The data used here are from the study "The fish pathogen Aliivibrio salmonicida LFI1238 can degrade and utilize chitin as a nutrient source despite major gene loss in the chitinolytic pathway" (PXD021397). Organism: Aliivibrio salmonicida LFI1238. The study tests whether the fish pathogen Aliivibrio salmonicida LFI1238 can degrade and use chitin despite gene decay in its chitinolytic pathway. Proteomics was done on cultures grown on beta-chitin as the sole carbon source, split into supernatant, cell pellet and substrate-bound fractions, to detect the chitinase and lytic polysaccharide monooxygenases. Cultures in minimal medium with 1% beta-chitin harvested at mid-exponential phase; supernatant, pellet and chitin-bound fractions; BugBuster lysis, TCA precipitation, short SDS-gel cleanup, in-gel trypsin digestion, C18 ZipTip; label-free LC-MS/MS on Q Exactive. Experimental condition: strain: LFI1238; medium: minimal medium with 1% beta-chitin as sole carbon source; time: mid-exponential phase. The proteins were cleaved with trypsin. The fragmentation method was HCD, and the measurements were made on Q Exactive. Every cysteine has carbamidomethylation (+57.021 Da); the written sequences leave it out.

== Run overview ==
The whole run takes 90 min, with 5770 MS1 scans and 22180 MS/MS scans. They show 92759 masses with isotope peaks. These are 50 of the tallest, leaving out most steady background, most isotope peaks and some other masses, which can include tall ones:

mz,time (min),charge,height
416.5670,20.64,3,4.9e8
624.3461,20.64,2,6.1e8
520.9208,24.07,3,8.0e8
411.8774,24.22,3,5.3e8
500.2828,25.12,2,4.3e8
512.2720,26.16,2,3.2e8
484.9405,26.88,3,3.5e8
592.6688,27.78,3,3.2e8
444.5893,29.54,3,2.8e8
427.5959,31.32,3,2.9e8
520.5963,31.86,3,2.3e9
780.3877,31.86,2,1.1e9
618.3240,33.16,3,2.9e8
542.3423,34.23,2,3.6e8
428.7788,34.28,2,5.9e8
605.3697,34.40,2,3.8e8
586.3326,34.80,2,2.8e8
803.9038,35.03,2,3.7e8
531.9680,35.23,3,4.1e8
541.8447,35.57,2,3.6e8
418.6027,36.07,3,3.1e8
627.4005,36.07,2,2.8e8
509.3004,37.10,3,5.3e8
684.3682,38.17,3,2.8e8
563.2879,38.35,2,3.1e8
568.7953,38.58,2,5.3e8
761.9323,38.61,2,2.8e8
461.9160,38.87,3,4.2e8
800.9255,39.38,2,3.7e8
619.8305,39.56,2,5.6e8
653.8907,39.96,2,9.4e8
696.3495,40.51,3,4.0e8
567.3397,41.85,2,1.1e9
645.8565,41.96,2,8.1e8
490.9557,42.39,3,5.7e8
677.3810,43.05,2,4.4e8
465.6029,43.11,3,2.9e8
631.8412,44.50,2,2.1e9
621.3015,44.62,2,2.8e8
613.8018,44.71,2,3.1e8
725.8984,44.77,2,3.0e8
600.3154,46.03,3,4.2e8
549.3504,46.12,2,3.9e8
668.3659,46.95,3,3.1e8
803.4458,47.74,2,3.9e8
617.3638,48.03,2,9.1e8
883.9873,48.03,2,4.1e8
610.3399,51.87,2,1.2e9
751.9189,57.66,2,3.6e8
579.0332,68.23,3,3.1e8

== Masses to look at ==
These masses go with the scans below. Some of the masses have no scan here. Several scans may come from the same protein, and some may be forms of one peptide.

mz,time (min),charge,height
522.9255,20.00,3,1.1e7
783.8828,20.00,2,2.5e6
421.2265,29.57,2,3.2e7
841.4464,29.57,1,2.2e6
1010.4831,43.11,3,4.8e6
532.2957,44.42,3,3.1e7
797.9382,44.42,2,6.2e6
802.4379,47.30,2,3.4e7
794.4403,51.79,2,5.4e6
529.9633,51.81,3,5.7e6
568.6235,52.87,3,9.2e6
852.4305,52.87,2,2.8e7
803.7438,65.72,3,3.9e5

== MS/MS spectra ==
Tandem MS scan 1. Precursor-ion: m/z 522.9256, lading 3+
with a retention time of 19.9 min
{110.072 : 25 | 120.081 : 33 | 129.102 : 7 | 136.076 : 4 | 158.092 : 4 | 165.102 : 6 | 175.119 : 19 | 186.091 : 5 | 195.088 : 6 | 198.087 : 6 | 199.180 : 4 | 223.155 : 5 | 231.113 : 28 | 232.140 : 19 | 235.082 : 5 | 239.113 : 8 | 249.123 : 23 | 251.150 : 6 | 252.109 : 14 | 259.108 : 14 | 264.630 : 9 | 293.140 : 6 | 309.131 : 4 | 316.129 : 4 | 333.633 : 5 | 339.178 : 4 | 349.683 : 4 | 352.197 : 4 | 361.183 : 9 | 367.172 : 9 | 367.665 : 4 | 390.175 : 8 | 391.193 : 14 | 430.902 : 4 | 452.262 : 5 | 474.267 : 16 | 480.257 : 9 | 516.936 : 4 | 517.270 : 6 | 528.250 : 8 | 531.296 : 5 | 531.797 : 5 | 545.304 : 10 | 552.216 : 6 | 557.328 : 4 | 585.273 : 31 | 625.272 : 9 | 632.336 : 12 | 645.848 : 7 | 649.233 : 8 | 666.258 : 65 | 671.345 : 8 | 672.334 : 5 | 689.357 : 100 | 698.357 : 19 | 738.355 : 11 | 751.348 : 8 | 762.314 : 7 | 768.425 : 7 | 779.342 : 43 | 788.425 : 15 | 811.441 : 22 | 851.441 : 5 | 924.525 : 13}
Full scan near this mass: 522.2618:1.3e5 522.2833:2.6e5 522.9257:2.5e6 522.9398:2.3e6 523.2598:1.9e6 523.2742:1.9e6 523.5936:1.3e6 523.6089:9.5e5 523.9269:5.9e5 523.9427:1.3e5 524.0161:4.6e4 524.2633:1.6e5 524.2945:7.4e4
Interpreted peaks: y(1) +R (175.12); y(2) +G (232.14); y(3) +E (361.18); y(4) +L (474.27); y(5) +A (545.30); y(6) +S (632.34); y(7) +G (689.36); y(8) +V (788.43); b(2) +NH (252.11); b(3) +G (309.13); b(6) +EGG (552.22); b(7) +N (666.26); b(7)++ (333.63); b(8) +L (779.34); b(8)++ (390.18); y(1)-NH3 (158.09); y(7)-H2O (671.35); y(7)-NH3 (672.33); b(2)-NH3 (235.08); b(7)-NH3 (649.23); b(8)-NH3 (762.31); a(8) (751.35); internal HG (195.09); H immonium (110.07)
Matches:
- NHGEGGNLVGSALEGR (0.99)
From: Orotate phosphoribosyltransferase (pyrE, B6EPQ7)
Another precursor seems to contribute: EFGATHIIIGHSER [z=3] - y(3) (391.19); y(4) (528.25); y(5) (585.27); y(6) (698.36); y(7) (811.44); y(8) (924.53)

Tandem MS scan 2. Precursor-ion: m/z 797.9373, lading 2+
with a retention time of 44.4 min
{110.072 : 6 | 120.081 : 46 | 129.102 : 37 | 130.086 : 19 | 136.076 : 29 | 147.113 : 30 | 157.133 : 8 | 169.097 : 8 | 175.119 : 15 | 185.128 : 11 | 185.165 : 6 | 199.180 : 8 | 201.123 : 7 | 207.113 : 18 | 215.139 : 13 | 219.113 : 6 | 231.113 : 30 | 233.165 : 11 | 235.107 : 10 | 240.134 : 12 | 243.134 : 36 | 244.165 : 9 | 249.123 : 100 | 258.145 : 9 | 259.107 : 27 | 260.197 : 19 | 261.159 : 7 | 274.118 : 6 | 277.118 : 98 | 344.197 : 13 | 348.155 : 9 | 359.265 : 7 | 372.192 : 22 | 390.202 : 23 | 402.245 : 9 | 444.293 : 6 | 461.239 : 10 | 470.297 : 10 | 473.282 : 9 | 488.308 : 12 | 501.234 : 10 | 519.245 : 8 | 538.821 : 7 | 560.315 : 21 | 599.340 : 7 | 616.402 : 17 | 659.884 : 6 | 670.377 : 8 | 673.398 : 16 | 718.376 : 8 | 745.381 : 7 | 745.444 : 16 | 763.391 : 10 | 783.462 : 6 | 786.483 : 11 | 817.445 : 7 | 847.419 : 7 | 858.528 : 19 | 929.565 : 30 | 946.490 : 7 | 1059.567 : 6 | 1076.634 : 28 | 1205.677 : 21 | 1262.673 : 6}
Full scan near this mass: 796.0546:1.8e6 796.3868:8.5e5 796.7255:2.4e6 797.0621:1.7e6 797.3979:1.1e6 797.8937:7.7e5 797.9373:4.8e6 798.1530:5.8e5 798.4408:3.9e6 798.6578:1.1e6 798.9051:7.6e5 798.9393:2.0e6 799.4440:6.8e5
Interpreted peaks: y(1) +K (147.11); y(2) +L (260.20); y(3) +V (359.27); y(4) +E (488.31); y(5) +K (616.40); y(6) +E (745.44); y(7) +L (858.53); y(8) +A (929.57); y(9) +F (1076.63); y(9)++ (538.82); y(10) +E (1205.68); y(11)++ +I (659.88); b(2) +EF (277.12); b(3) +I (390.20); b(4) +E (519.25); y(1)-H2O (129.10); y(1)-NH3 (130.09); y(4)-H2O (470.30); b(2)-H2O (259.11); b(3)-H2O (372.19); b(4)-H2O (501.23); a(2) (249.12); internal AL-CO (157.13); internal AL (185.13); internal IE-CO (215.14); internal FA (219.11); internal FI-CO (233.17); internal EK-H2O (240.13); internal IE (243.13); internal EK (258.15); internal FI (261.16); internal EFA (348.16); internal IEFA (461.24); F immonium (120.08)
Matches:
- EFIEFALEKEVLK (0.99)
From: Orotate phosphoribosyltransferase (pyrE, B6EPQ7)

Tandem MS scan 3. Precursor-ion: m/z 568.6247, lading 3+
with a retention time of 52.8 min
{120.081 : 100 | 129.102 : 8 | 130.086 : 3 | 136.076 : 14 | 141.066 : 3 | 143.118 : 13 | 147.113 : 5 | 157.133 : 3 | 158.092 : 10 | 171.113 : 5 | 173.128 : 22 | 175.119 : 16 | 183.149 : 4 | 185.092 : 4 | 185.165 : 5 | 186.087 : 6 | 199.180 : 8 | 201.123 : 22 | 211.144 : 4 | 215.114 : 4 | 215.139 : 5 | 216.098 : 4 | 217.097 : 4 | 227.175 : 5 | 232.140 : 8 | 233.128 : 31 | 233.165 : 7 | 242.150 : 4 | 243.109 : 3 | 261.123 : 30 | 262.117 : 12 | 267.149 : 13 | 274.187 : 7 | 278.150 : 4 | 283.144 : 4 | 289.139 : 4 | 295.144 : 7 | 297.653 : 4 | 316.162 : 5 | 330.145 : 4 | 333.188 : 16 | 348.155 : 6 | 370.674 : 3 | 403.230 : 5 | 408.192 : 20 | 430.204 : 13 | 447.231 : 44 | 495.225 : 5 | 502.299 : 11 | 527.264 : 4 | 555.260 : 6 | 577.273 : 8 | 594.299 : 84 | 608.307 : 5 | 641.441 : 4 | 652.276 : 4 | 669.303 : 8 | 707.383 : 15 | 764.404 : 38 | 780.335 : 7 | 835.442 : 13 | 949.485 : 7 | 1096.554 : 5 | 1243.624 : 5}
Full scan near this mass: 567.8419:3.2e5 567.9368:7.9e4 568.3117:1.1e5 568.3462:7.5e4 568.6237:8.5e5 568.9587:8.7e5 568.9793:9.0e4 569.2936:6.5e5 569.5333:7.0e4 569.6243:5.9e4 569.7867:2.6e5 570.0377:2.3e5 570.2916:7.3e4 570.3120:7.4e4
Interpreted peaks: y(1) +R (175.12); y(2) +G (232.14); y(3) +T (333.19); y(4) +N (447.23); y(5) +F (594.30); y(5)++ (297.65); y(6) +L (707.38); y(7) +G (764.40); y(8) +A (835.44); y(9) +N (949.49); y(10) +F (1096.55); y(11) +F (1243.62); b(2) +IS (201.12); b(5) +PYF (608.31); y(1)-NH3 (158.09); y(2)-NH3 (215.11); y(3)-NH3 (316.16); y(4)-NH3 (430.20); y(5)-NH3 (577.27); y(5)-NH3++ (289.14); a(2) (173.13); internal GL-CO (143.12); internal GL (171.11); internal SP (185.09); internal NA (186.09); internal NT (216.10); internal PY-CO (233.13); internal AGL (242.15); internal NAG (243.11); internal PY (261.12); internal FN (262.12); internal FF-CO (267.15); internal FF (295.14); internal SPY-H2O (330.15); internal SPY (348.16); internal PYF (408.19); internal SPYF (495.23); internal PYFF (555.26); internal PYFFN (669.30); F immonium (120.08); Y immonium (136.08)
Matches:
- ISPYFFNAGLFNTGR (0.99)
From: Orotate phosphoribosyltransferase (pyrE, B6EPQ7)

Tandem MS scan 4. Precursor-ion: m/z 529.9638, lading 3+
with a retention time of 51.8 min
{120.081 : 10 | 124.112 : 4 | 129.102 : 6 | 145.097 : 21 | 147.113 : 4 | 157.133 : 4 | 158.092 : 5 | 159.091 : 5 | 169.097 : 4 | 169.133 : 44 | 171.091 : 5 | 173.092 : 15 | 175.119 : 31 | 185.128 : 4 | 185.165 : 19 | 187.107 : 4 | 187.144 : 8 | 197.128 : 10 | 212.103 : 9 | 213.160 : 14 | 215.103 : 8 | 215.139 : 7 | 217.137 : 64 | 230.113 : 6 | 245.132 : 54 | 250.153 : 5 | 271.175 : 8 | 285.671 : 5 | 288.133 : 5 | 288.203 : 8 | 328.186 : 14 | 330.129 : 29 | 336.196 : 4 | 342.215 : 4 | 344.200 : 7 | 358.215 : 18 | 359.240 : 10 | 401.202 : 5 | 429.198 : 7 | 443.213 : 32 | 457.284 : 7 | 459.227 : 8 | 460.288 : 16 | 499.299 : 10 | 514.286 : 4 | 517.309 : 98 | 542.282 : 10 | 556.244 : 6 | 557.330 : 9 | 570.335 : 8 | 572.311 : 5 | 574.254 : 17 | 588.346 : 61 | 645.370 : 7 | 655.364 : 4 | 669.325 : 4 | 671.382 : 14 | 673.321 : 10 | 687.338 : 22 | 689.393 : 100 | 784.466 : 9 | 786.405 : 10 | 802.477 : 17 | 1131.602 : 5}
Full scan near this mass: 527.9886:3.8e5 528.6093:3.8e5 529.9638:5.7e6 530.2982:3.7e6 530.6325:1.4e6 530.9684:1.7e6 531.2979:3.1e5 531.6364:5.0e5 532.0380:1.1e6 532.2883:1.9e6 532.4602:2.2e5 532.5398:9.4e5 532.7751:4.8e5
Interpreted peaks: y(1) +R (175.12); y(2) +I (288.20); y(3) +A (359.24); y(4) +T (460.29); y(5) +G (517.31); y(6) +A (588.35); y(7) +T (689.39); y(8) +I (802.48); y(11) +DDV (1131.60); b(2) +IM (245.13); b(3) +L (358.22); b(4) +V (457.28); b(5) +D (572.31); b(6) +D (687.34); b(7) +V (786.41); y(1)-NH3 (158.09); y(2)-NH3 (271.18); y(3)-NH3 (342.22); y(5)-H2O (499.30); y(5)-H2O++ (250.15); y(6)-H2O (570.34); y(6)-H2O++ (285.67); y(7)-H2O (671.38); y(7)-H2O++ (336.20); y(8)-H2O (784.47); b(6)-H2O (669.33); a(2) (217.14); internal TA-CO (145.10); internal AI-CO (157.13); internal TA (173.09); internal AI (185.13); internal LV-CO (185.17); internal VD-CO (187.11); internal IT-CO (187.14); internal IT-H2O (197.13); internal TAG-H2O (212.10); internal LV (213.16); internal VD (215.10); internal IT (215.14); internal TAG (230.11); internal LVD (328.19); internal VDD (330.13); internal MLV (344.20); internal VDDV (429.20); internal LVDD (443.21); internal MLVD (459.23)
Matches:
- IMLVDDVITAGTAIR (0.99)
From: Orotate phosphoribosyltransferase (pyrE, B6EPQ7)

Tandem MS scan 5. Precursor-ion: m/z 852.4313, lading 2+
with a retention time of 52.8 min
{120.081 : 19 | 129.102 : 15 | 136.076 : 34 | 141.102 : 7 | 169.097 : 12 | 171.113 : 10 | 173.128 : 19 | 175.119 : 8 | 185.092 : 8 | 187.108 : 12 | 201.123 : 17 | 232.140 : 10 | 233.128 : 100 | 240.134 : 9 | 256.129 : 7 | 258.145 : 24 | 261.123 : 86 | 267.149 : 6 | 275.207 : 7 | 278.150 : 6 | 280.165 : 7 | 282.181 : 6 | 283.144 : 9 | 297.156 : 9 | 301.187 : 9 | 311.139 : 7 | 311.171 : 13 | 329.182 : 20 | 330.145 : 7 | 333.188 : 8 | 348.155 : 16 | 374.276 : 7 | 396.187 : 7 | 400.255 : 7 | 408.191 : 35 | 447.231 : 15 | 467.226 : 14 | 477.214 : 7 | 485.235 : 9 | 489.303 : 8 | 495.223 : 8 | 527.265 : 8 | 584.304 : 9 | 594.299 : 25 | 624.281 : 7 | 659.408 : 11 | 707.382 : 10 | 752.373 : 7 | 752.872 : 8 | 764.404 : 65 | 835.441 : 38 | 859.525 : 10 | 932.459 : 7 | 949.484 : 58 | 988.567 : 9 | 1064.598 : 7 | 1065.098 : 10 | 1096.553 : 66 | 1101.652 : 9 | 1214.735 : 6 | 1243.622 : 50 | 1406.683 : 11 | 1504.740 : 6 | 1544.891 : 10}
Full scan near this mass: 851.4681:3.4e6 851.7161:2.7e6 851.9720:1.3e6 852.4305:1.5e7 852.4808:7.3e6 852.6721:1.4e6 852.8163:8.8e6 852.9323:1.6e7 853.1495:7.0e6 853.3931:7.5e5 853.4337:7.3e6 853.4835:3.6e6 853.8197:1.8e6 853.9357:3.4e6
The same neutral mass as scan 3, at another charge and at about the same time. Shared peaks include that scan's y(4), y(5), y(6), y(7), y(8), y(9), y(10) and y(11).
Interpreted peaks: y(1) +R (175.12); y(2) +G (232.14); y(3) +T (333.19); y(4) +N (447.23); y(5) +F (594.30); y(6) +L (707.38); y(7) +G (764.40); y(8) +A (835.44); y(9) +N (949.48); y(10) +F (1096.55); y(11) +F (1243.62); y(12) +Y (1406.68); y(13)++ +P (752.37); b(2) +IS (201.12); y(9)-NH3 (932.46); b(3)-H2O (280.17); a(2) (173.13); internal GL (171.11); internal SP (185.09); internal PY-CO (233.13); internal PY (261.12); internal YF-CO (283.14); internal YF (311.14); internal SPY-H2O (330.15); internal SPY (348.16); internal PYF (408.19); internal SPYF (495.22); F immonium (120.08); Y immonium (136.08); y(13)++ iso1 (752.87)
Matches:
- ISPYFFNAGLFNTGR (0.99)
From: Orotate phosphoribosyltransferase (pyrE, B6EPQ7)
Another precursor seems to contribute: VSLGAPASGTAVTSAALLESLGIDVKK [z=3] - b(2) (187.11); y(2) (275.21); y(3) (374.28); y(4) (489.30); y(6) (659.41); y(8) (859.53); y(9) (988.57); y(10) (1101.65); y(11) (1214.74); y(15) (1544.89)

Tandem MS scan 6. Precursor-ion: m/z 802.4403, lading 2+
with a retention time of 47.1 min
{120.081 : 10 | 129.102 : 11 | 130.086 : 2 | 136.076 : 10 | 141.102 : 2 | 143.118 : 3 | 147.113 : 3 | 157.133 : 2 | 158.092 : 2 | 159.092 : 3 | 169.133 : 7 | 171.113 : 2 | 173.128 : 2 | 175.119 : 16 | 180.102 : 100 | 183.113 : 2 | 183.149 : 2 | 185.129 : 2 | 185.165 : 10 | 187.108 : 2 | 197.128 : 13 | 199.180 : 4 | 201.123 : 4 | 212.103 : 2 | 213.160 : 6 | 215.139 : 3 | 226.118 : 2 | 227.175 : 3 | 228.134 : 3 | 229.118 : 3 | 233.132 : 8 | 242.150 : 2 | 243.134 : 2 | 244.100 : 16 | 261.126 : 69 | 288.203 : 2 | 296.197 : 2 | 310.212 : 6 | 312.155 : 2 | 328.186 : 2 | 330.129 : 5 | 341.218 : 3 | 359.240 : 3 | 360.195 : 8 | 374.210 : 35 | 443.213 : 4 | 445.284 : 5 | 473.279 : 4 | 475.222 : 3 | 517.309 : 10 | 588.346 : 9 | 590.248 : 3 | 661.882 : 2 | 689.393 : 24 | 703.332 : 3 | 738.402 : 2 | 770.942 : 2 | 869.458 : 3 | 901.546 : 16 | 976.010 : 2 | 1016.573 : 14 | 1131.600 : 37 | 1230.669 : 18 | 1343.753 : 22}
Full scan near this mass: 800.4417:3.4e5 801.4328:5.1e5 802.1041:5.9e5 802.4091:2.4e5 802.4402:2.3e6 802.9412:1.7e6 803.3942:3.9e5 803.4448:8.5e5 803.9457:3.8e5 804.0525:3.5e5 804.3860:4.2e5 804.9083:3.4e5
Against scan 4, the neutral mass is about 16.00 Da heavier. Shared peaks include that scan's y(1), y(2), y(3), y(5), y(6), y(7) and y(11). Shifted by that mass: scan 4's b(2) to 261.13, b(3) to 374.21, b(4) to 473.28, b(6) to 703.33.
Interpreted peaks: y(1) +R (175.12); y(2) +I (288.20); y(3) +A (359.24); y(5) +GT (517.31); y(6) +A (588.35); y(7) +T (689.39); y(9) +VI (901.55); y(10) +D (1016.57); y(11) +D (1131.60); y(12) +V (1230.67); y(13) +L (1343.75); b(2) +IM(ox) (261.13); b(3) +L (374.21); b(4) +V (473.28); b(6) +DD (703.33); y(1)-NH3 (158.09); b(2)-CH4SO (197.13); b(3)-CH4SO (310.21); b(7)-CH4SO (738.40); a(2) (233.13); a(4) (445.28); internal AI-CO (157.13); internal AI (185.13); internal LV-CO (185.17); internal LV (213.16); internal IT (215.14); internal LVD (328.19); internal VDD (330.13); internal M(ox)LV (360.20); internal LVDD (443.21); internal M(ox)LVD (475.22)
Matches:
- IM(ox)LVDDVITAGTAIR (0.99)
From: Orotate phosphoribosyltransferase (pyrE, B6EPQ7)

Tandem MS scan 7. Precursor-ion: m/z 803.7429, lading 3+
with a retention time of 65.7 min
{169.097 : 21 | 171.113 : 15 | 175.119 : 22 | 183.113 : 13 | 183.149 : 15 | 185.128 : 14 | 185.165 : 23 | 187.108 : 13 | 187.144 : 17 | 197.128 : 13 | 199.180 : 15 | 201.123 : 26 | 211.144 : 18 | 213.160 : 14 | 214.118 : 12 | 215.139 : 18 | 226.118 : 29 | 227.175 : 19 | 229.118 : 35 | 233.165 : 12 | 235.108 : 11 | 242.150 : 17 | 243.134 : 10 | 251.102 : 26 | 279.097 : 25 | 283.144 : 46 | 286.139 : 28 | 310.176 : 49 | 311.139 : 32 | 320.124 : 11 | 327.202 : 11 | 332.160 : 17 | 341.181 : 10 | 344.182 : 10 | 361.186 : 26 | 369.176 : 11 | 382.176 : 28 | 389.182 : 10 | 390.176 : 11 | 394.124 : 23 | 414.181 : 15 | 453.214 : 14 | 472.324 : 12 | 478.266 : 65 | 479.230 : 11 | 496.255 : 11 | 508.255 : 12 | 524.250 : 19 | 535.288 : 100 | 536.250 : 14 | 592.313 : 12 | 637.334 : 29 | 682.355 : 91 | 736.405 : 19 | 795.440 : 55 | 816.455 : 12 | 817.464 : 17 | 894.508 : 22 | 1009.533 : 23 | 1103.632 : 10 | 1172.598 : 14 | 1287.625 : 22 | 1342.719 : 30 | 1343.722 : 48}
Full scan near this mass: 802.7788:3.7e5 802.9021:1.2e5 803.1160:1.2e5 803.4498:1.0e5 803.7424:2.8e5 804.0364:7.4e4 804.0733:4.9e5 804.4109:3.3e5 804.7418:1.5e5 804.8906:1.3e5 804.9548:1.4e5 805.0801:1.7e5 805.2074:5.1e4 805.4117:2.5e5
Interpreted peaks: y(2) +YK (310.18); y(4) +PA (478.27); y(5) +G (535.29); y(6) +F (682.36); y(7) +L (795.44); y(8) +V (894.51); y(9) +D (1009.53); y(10) +Y (1172.60); y(11) +D (1287.63); b(2) +FY (311.14); b(3) +A (382.18); b(4) +A (453.21); b(5) +A (524.25); b(6) +L (637.33); b(7) +V (736.41); a(2) (283.14); a(5) (496.26); internal PA (169.10); internal GI (171.11); internal AL (185.13); internal LV-CO (185.17); internal VE-CO (201.12); internal LV (213.16); internal AAA (214.12); internal GPA (226.12); internal VE (229.12); internal YA (235.11); internal DY-CO (251.10); internal DY (279.10); internal GID (286.14); internal AAAL (327.20); internal PAY (332.16); internal GPAY (389.18); internal DYD (394.12)
Matches:
- FYAAALVESGIDYDVLFGPAYK (0.99)
From: Orotate phosphoribosyltransferase (pyrE, B6EPQ7)

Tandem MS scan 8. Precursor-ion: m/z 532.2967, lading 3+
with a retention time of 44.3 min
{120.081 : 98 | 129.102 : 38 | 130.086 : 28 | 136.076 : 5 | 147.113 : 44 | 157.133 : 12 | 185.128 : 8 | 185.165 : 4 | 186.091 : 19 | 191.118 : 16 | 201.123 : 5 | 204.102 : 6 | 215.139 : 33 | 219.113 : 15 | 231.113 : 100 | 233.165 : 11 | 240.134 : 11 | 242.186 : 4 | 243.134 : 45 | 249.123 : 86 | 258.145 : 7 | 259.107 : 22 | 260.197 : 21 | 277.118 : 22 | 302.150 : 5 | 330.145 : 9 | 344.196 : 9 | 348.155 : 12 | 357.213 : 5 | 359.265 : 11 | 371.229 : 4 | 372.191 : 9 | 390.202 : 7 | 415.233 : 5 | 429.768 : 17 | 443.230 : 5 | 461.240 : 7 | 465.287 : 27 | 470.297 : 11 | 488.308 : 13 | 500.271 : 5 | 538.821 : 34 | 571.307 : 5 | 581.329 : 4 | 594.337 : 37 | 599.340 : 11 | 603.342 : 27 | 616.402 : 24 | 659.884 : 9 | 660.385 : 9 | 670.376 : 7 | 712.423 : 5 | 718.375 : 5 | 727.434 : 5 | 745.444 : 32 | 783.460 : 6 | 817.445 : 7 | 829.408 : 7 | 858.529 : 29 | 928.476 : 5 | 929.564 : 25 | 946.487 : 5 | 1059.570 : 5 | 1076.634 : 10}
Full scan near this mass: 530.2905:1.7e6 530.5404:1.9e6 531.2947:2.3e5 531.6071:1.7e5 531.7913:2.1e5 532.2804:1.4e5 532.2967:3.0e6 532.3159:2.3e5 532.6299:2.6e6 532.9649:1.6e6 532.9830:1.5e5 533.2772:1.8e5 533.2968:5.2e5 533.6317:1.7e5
Same neutral mass as scan 2, at another charge and at about the same time. Shared peaks include scan 2's y(4), y(5), y(6), y(7), y(8), y(9), y(9)++ and y(11)++.
Interpreted peaks: y(1) +K (147.11); y(2) +L (260.20); y(3) +V (359.27); y(4) +E (488.31); y(5) +K (616.40); y(6) +E (745.44); y(7) +L (858.53); y(7)++ (429.77); y(8) +A (929.56); y(8)++ (465.29); y(9) +F (1076.63); y(9)++ (538.82); y(10)++ +E (603.34); y(11)++ +I (659.88); b(2) +EF (277.12); b(3) +I (390.20); y(1)-H2O (129.10); y(1)-NH3 (130.09); y(2)-H2O (242.19); y(4)-H2O (470.30); y(6)-H2O (727.43); y(10)-H2O++ (594.34); b(2)-H2O (259.11); b(3)-H2O (372.19); a(2) (249.12); internal AL-CO (157.13); internal AL (185.13); internal FA-CO (191.12); internal IE-CO (215.14); internal FA (219.11); internal EK-H2O (240.13); internal IE (243.13); internal EK (258.15); internal EFA-H2O (330.15); internal EFA (348.16); internal KEV (357.21); internal LEK (371.23); internal IEFA (461.24); internal LEKE (500.27); F immonium (120.08); y(11)++ iso1 (660.39)
Matches:
- EFIEFALEKEVLK (0.99)
From: Orotate phosphoribosyltransferase (pyrE, B6EPQ7)

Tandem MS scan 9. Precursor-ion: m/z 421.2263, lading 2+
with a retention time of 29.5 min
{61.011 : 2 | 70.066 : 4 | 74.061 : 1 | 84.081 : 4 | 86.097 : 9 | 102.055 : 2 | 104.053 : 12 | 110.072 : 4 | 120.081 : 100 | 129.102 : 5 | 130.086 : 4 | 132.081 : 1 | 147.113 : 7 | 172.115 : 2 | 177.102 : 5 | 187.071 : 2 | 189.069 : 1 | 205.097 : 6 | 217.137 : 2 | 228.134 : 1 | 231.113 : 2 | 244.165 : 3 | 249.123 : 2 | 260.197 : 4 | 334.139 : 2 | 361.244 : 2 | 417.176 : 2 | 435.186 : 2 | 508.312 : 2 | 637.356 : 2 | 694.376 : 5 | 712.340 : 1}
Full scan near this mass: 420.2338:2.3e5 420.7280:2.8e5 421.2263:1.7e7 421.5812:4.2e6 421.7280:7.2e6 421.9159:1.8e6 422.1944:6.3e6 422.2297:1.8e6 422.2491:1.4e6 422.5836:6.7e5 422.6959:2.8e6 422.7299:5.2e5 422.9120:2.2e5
Interpreted peaks: y(1) +K (147.11); y(2) +L (260.20); y(3) +T (361.24); y(4) +F (508.31); y(5) +E (637.36); y(6) +G (694.38); b(2) +FG (205.10); b(3) +E (334.14); y(1)-H2O (129.10); y(1)-NH3 (130.09); a(2) (177.10); internal GE (187.07); internal FT-H2O (231.11); internal FT (249.12); internal GEFT (435.19); T immonium (74.06); K-NH3 immonium (84.08); L/I immonium (86.10); E immonium (102.06); F immonium (120.08)
Matches:
- FGEFTLK (0.99)
From: Orotate phosphoribosyltransferase (pyrE, B6EPQ7)

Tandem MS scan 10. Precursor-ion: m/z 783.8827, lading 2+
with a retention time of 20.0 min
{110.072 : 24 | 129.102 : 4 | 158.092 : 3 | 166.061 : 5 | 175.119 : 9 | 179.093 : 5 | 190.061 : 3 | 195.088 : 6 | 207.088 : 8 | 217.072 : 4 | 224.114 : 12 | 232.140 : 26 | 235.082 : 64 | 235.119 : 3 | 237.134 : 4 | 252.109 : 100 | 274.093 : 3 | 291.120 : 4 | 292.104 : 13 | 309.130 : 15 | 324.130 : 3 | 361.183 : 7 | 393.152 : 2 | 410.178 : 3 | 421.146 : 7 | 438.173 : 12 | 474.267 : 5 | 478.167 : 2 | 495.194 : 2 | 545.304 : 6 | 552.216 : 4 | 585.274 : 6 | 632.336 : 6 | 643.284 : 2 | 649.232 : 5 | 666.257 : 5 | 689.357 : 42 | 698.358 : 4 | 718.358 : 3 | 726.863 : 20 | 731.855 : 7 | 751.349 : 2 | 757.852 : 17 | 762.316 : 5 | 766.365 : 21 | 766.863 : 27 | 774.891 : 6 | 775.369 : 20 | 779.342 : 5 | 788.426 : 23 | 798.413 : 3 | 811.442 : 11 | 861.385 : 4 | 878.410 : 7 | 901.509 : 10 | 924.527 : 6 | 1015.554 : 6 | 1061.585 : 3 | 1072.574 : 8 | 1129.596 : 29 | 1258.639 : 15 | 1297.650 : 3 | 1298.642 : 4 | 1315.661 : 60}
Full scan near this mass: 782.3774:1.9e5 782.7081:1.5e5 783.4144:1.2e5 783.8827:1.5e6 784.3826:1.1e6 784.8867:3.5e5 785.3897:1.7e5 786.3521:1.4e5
Same neutral mass as scan 1, at another charge and at about the same time. Recurring here: that scan's y(1), y(2), y(3), y(4), y(5), y(6), y(7) and y(8).
Interpreted peaks: y(1) +R (175.12); y(2) +G (232.14); y(3) +E (361.18); y(4) +L (474.27); y(5) +A (545.30); y(6) +S (632.34); y(7) +G (689.36); y(8) +V (788.43); y(9) +L (901.51); y(10) +N (1015.55); y(11) +G (1072.57); y(12) +G (1129.60); y(13) +E (1258.64); y(14) +G (1315.66); y(15)++ +H (726.86); b(2) +NH (252.11); b(3) +G (309.13); b(4) +E (438.17); b(5) +G (495.19); b(6) +G (552.22); b(7) +N (666.26); b(8) +L (779.34); b(9) +V (878.41); y(1)-NH3 (158.09); y(14)-H2O (1297.65); y(14)-NH3 (1298.64); b(2)-NH3 (235.08); b(3)-H2O (291.12); b(3)-NH3 (292.10); b(4)-NH3 (421.15); b(5)-NH3 (478.17); b(7)-NH3 (649.23); b(8)-NH3 (762.32); b(9)-NH3 (861.39); a(2) (224.11); a(4) (410.18); a(8) (751.35); p-NH3++ (775.37); internal HG (195.09); internal HGE (324.13); H immonium (110.07)
Matches:
- NHGEGGNLVGSALEGR (0.99)
From: Orotate phosphoribosyltransferase (pyrE, B6EPQ7)
Another precursor seems to contribute: EFGATHIIIGHSER [z=2] - y(5) (585.27); b(6) (643.28); y(6) (698.36); y(7) (811.44); y(8) (924.53); y(9) (1061.59)

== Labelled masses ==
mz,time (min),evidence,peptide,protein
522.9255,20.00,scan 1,NHGEGGNLVGSALEGR,pyrE
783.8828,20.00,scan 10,NHGEGGNLVGSALEGR,pyrE
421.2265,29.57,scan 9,FGEFTLK,pyrE
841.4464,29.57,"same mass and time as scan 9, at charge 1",FGEFTLK,pyrE
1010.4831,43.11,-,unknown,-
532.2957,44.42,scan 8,EFIEFALEKEVLK,pyrE
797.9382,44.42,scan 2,EFIEFALEKEVLK,pyrE
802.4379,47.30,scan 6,IM(ox)LVDDVITAGTAIR,pyrE
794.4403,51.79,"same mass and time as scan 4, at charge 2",IMLVDDVITAGTAIR,pyrE
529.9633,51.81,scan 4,IMLVDDVITAGTAIR,pyrE
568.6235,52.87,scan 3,ISPYFFNAGLFNTGR,pyrE
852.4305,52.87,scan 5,ISPYFFNAGLFNTGR,pyrE
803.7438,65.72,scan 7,FYAAALVESGIDYDVLFGPAYK,pyrE

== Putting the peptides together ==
- Scans 1, 2, 3, 4, 5, 6, 7, 8, 9 and 10: 6 peptides of Orotate phosphoribosyltransferase (pyrE, B6EPQ7). These scans cover residues 7-26, 30-44, 52-73 and 104-134 of its 169 residues.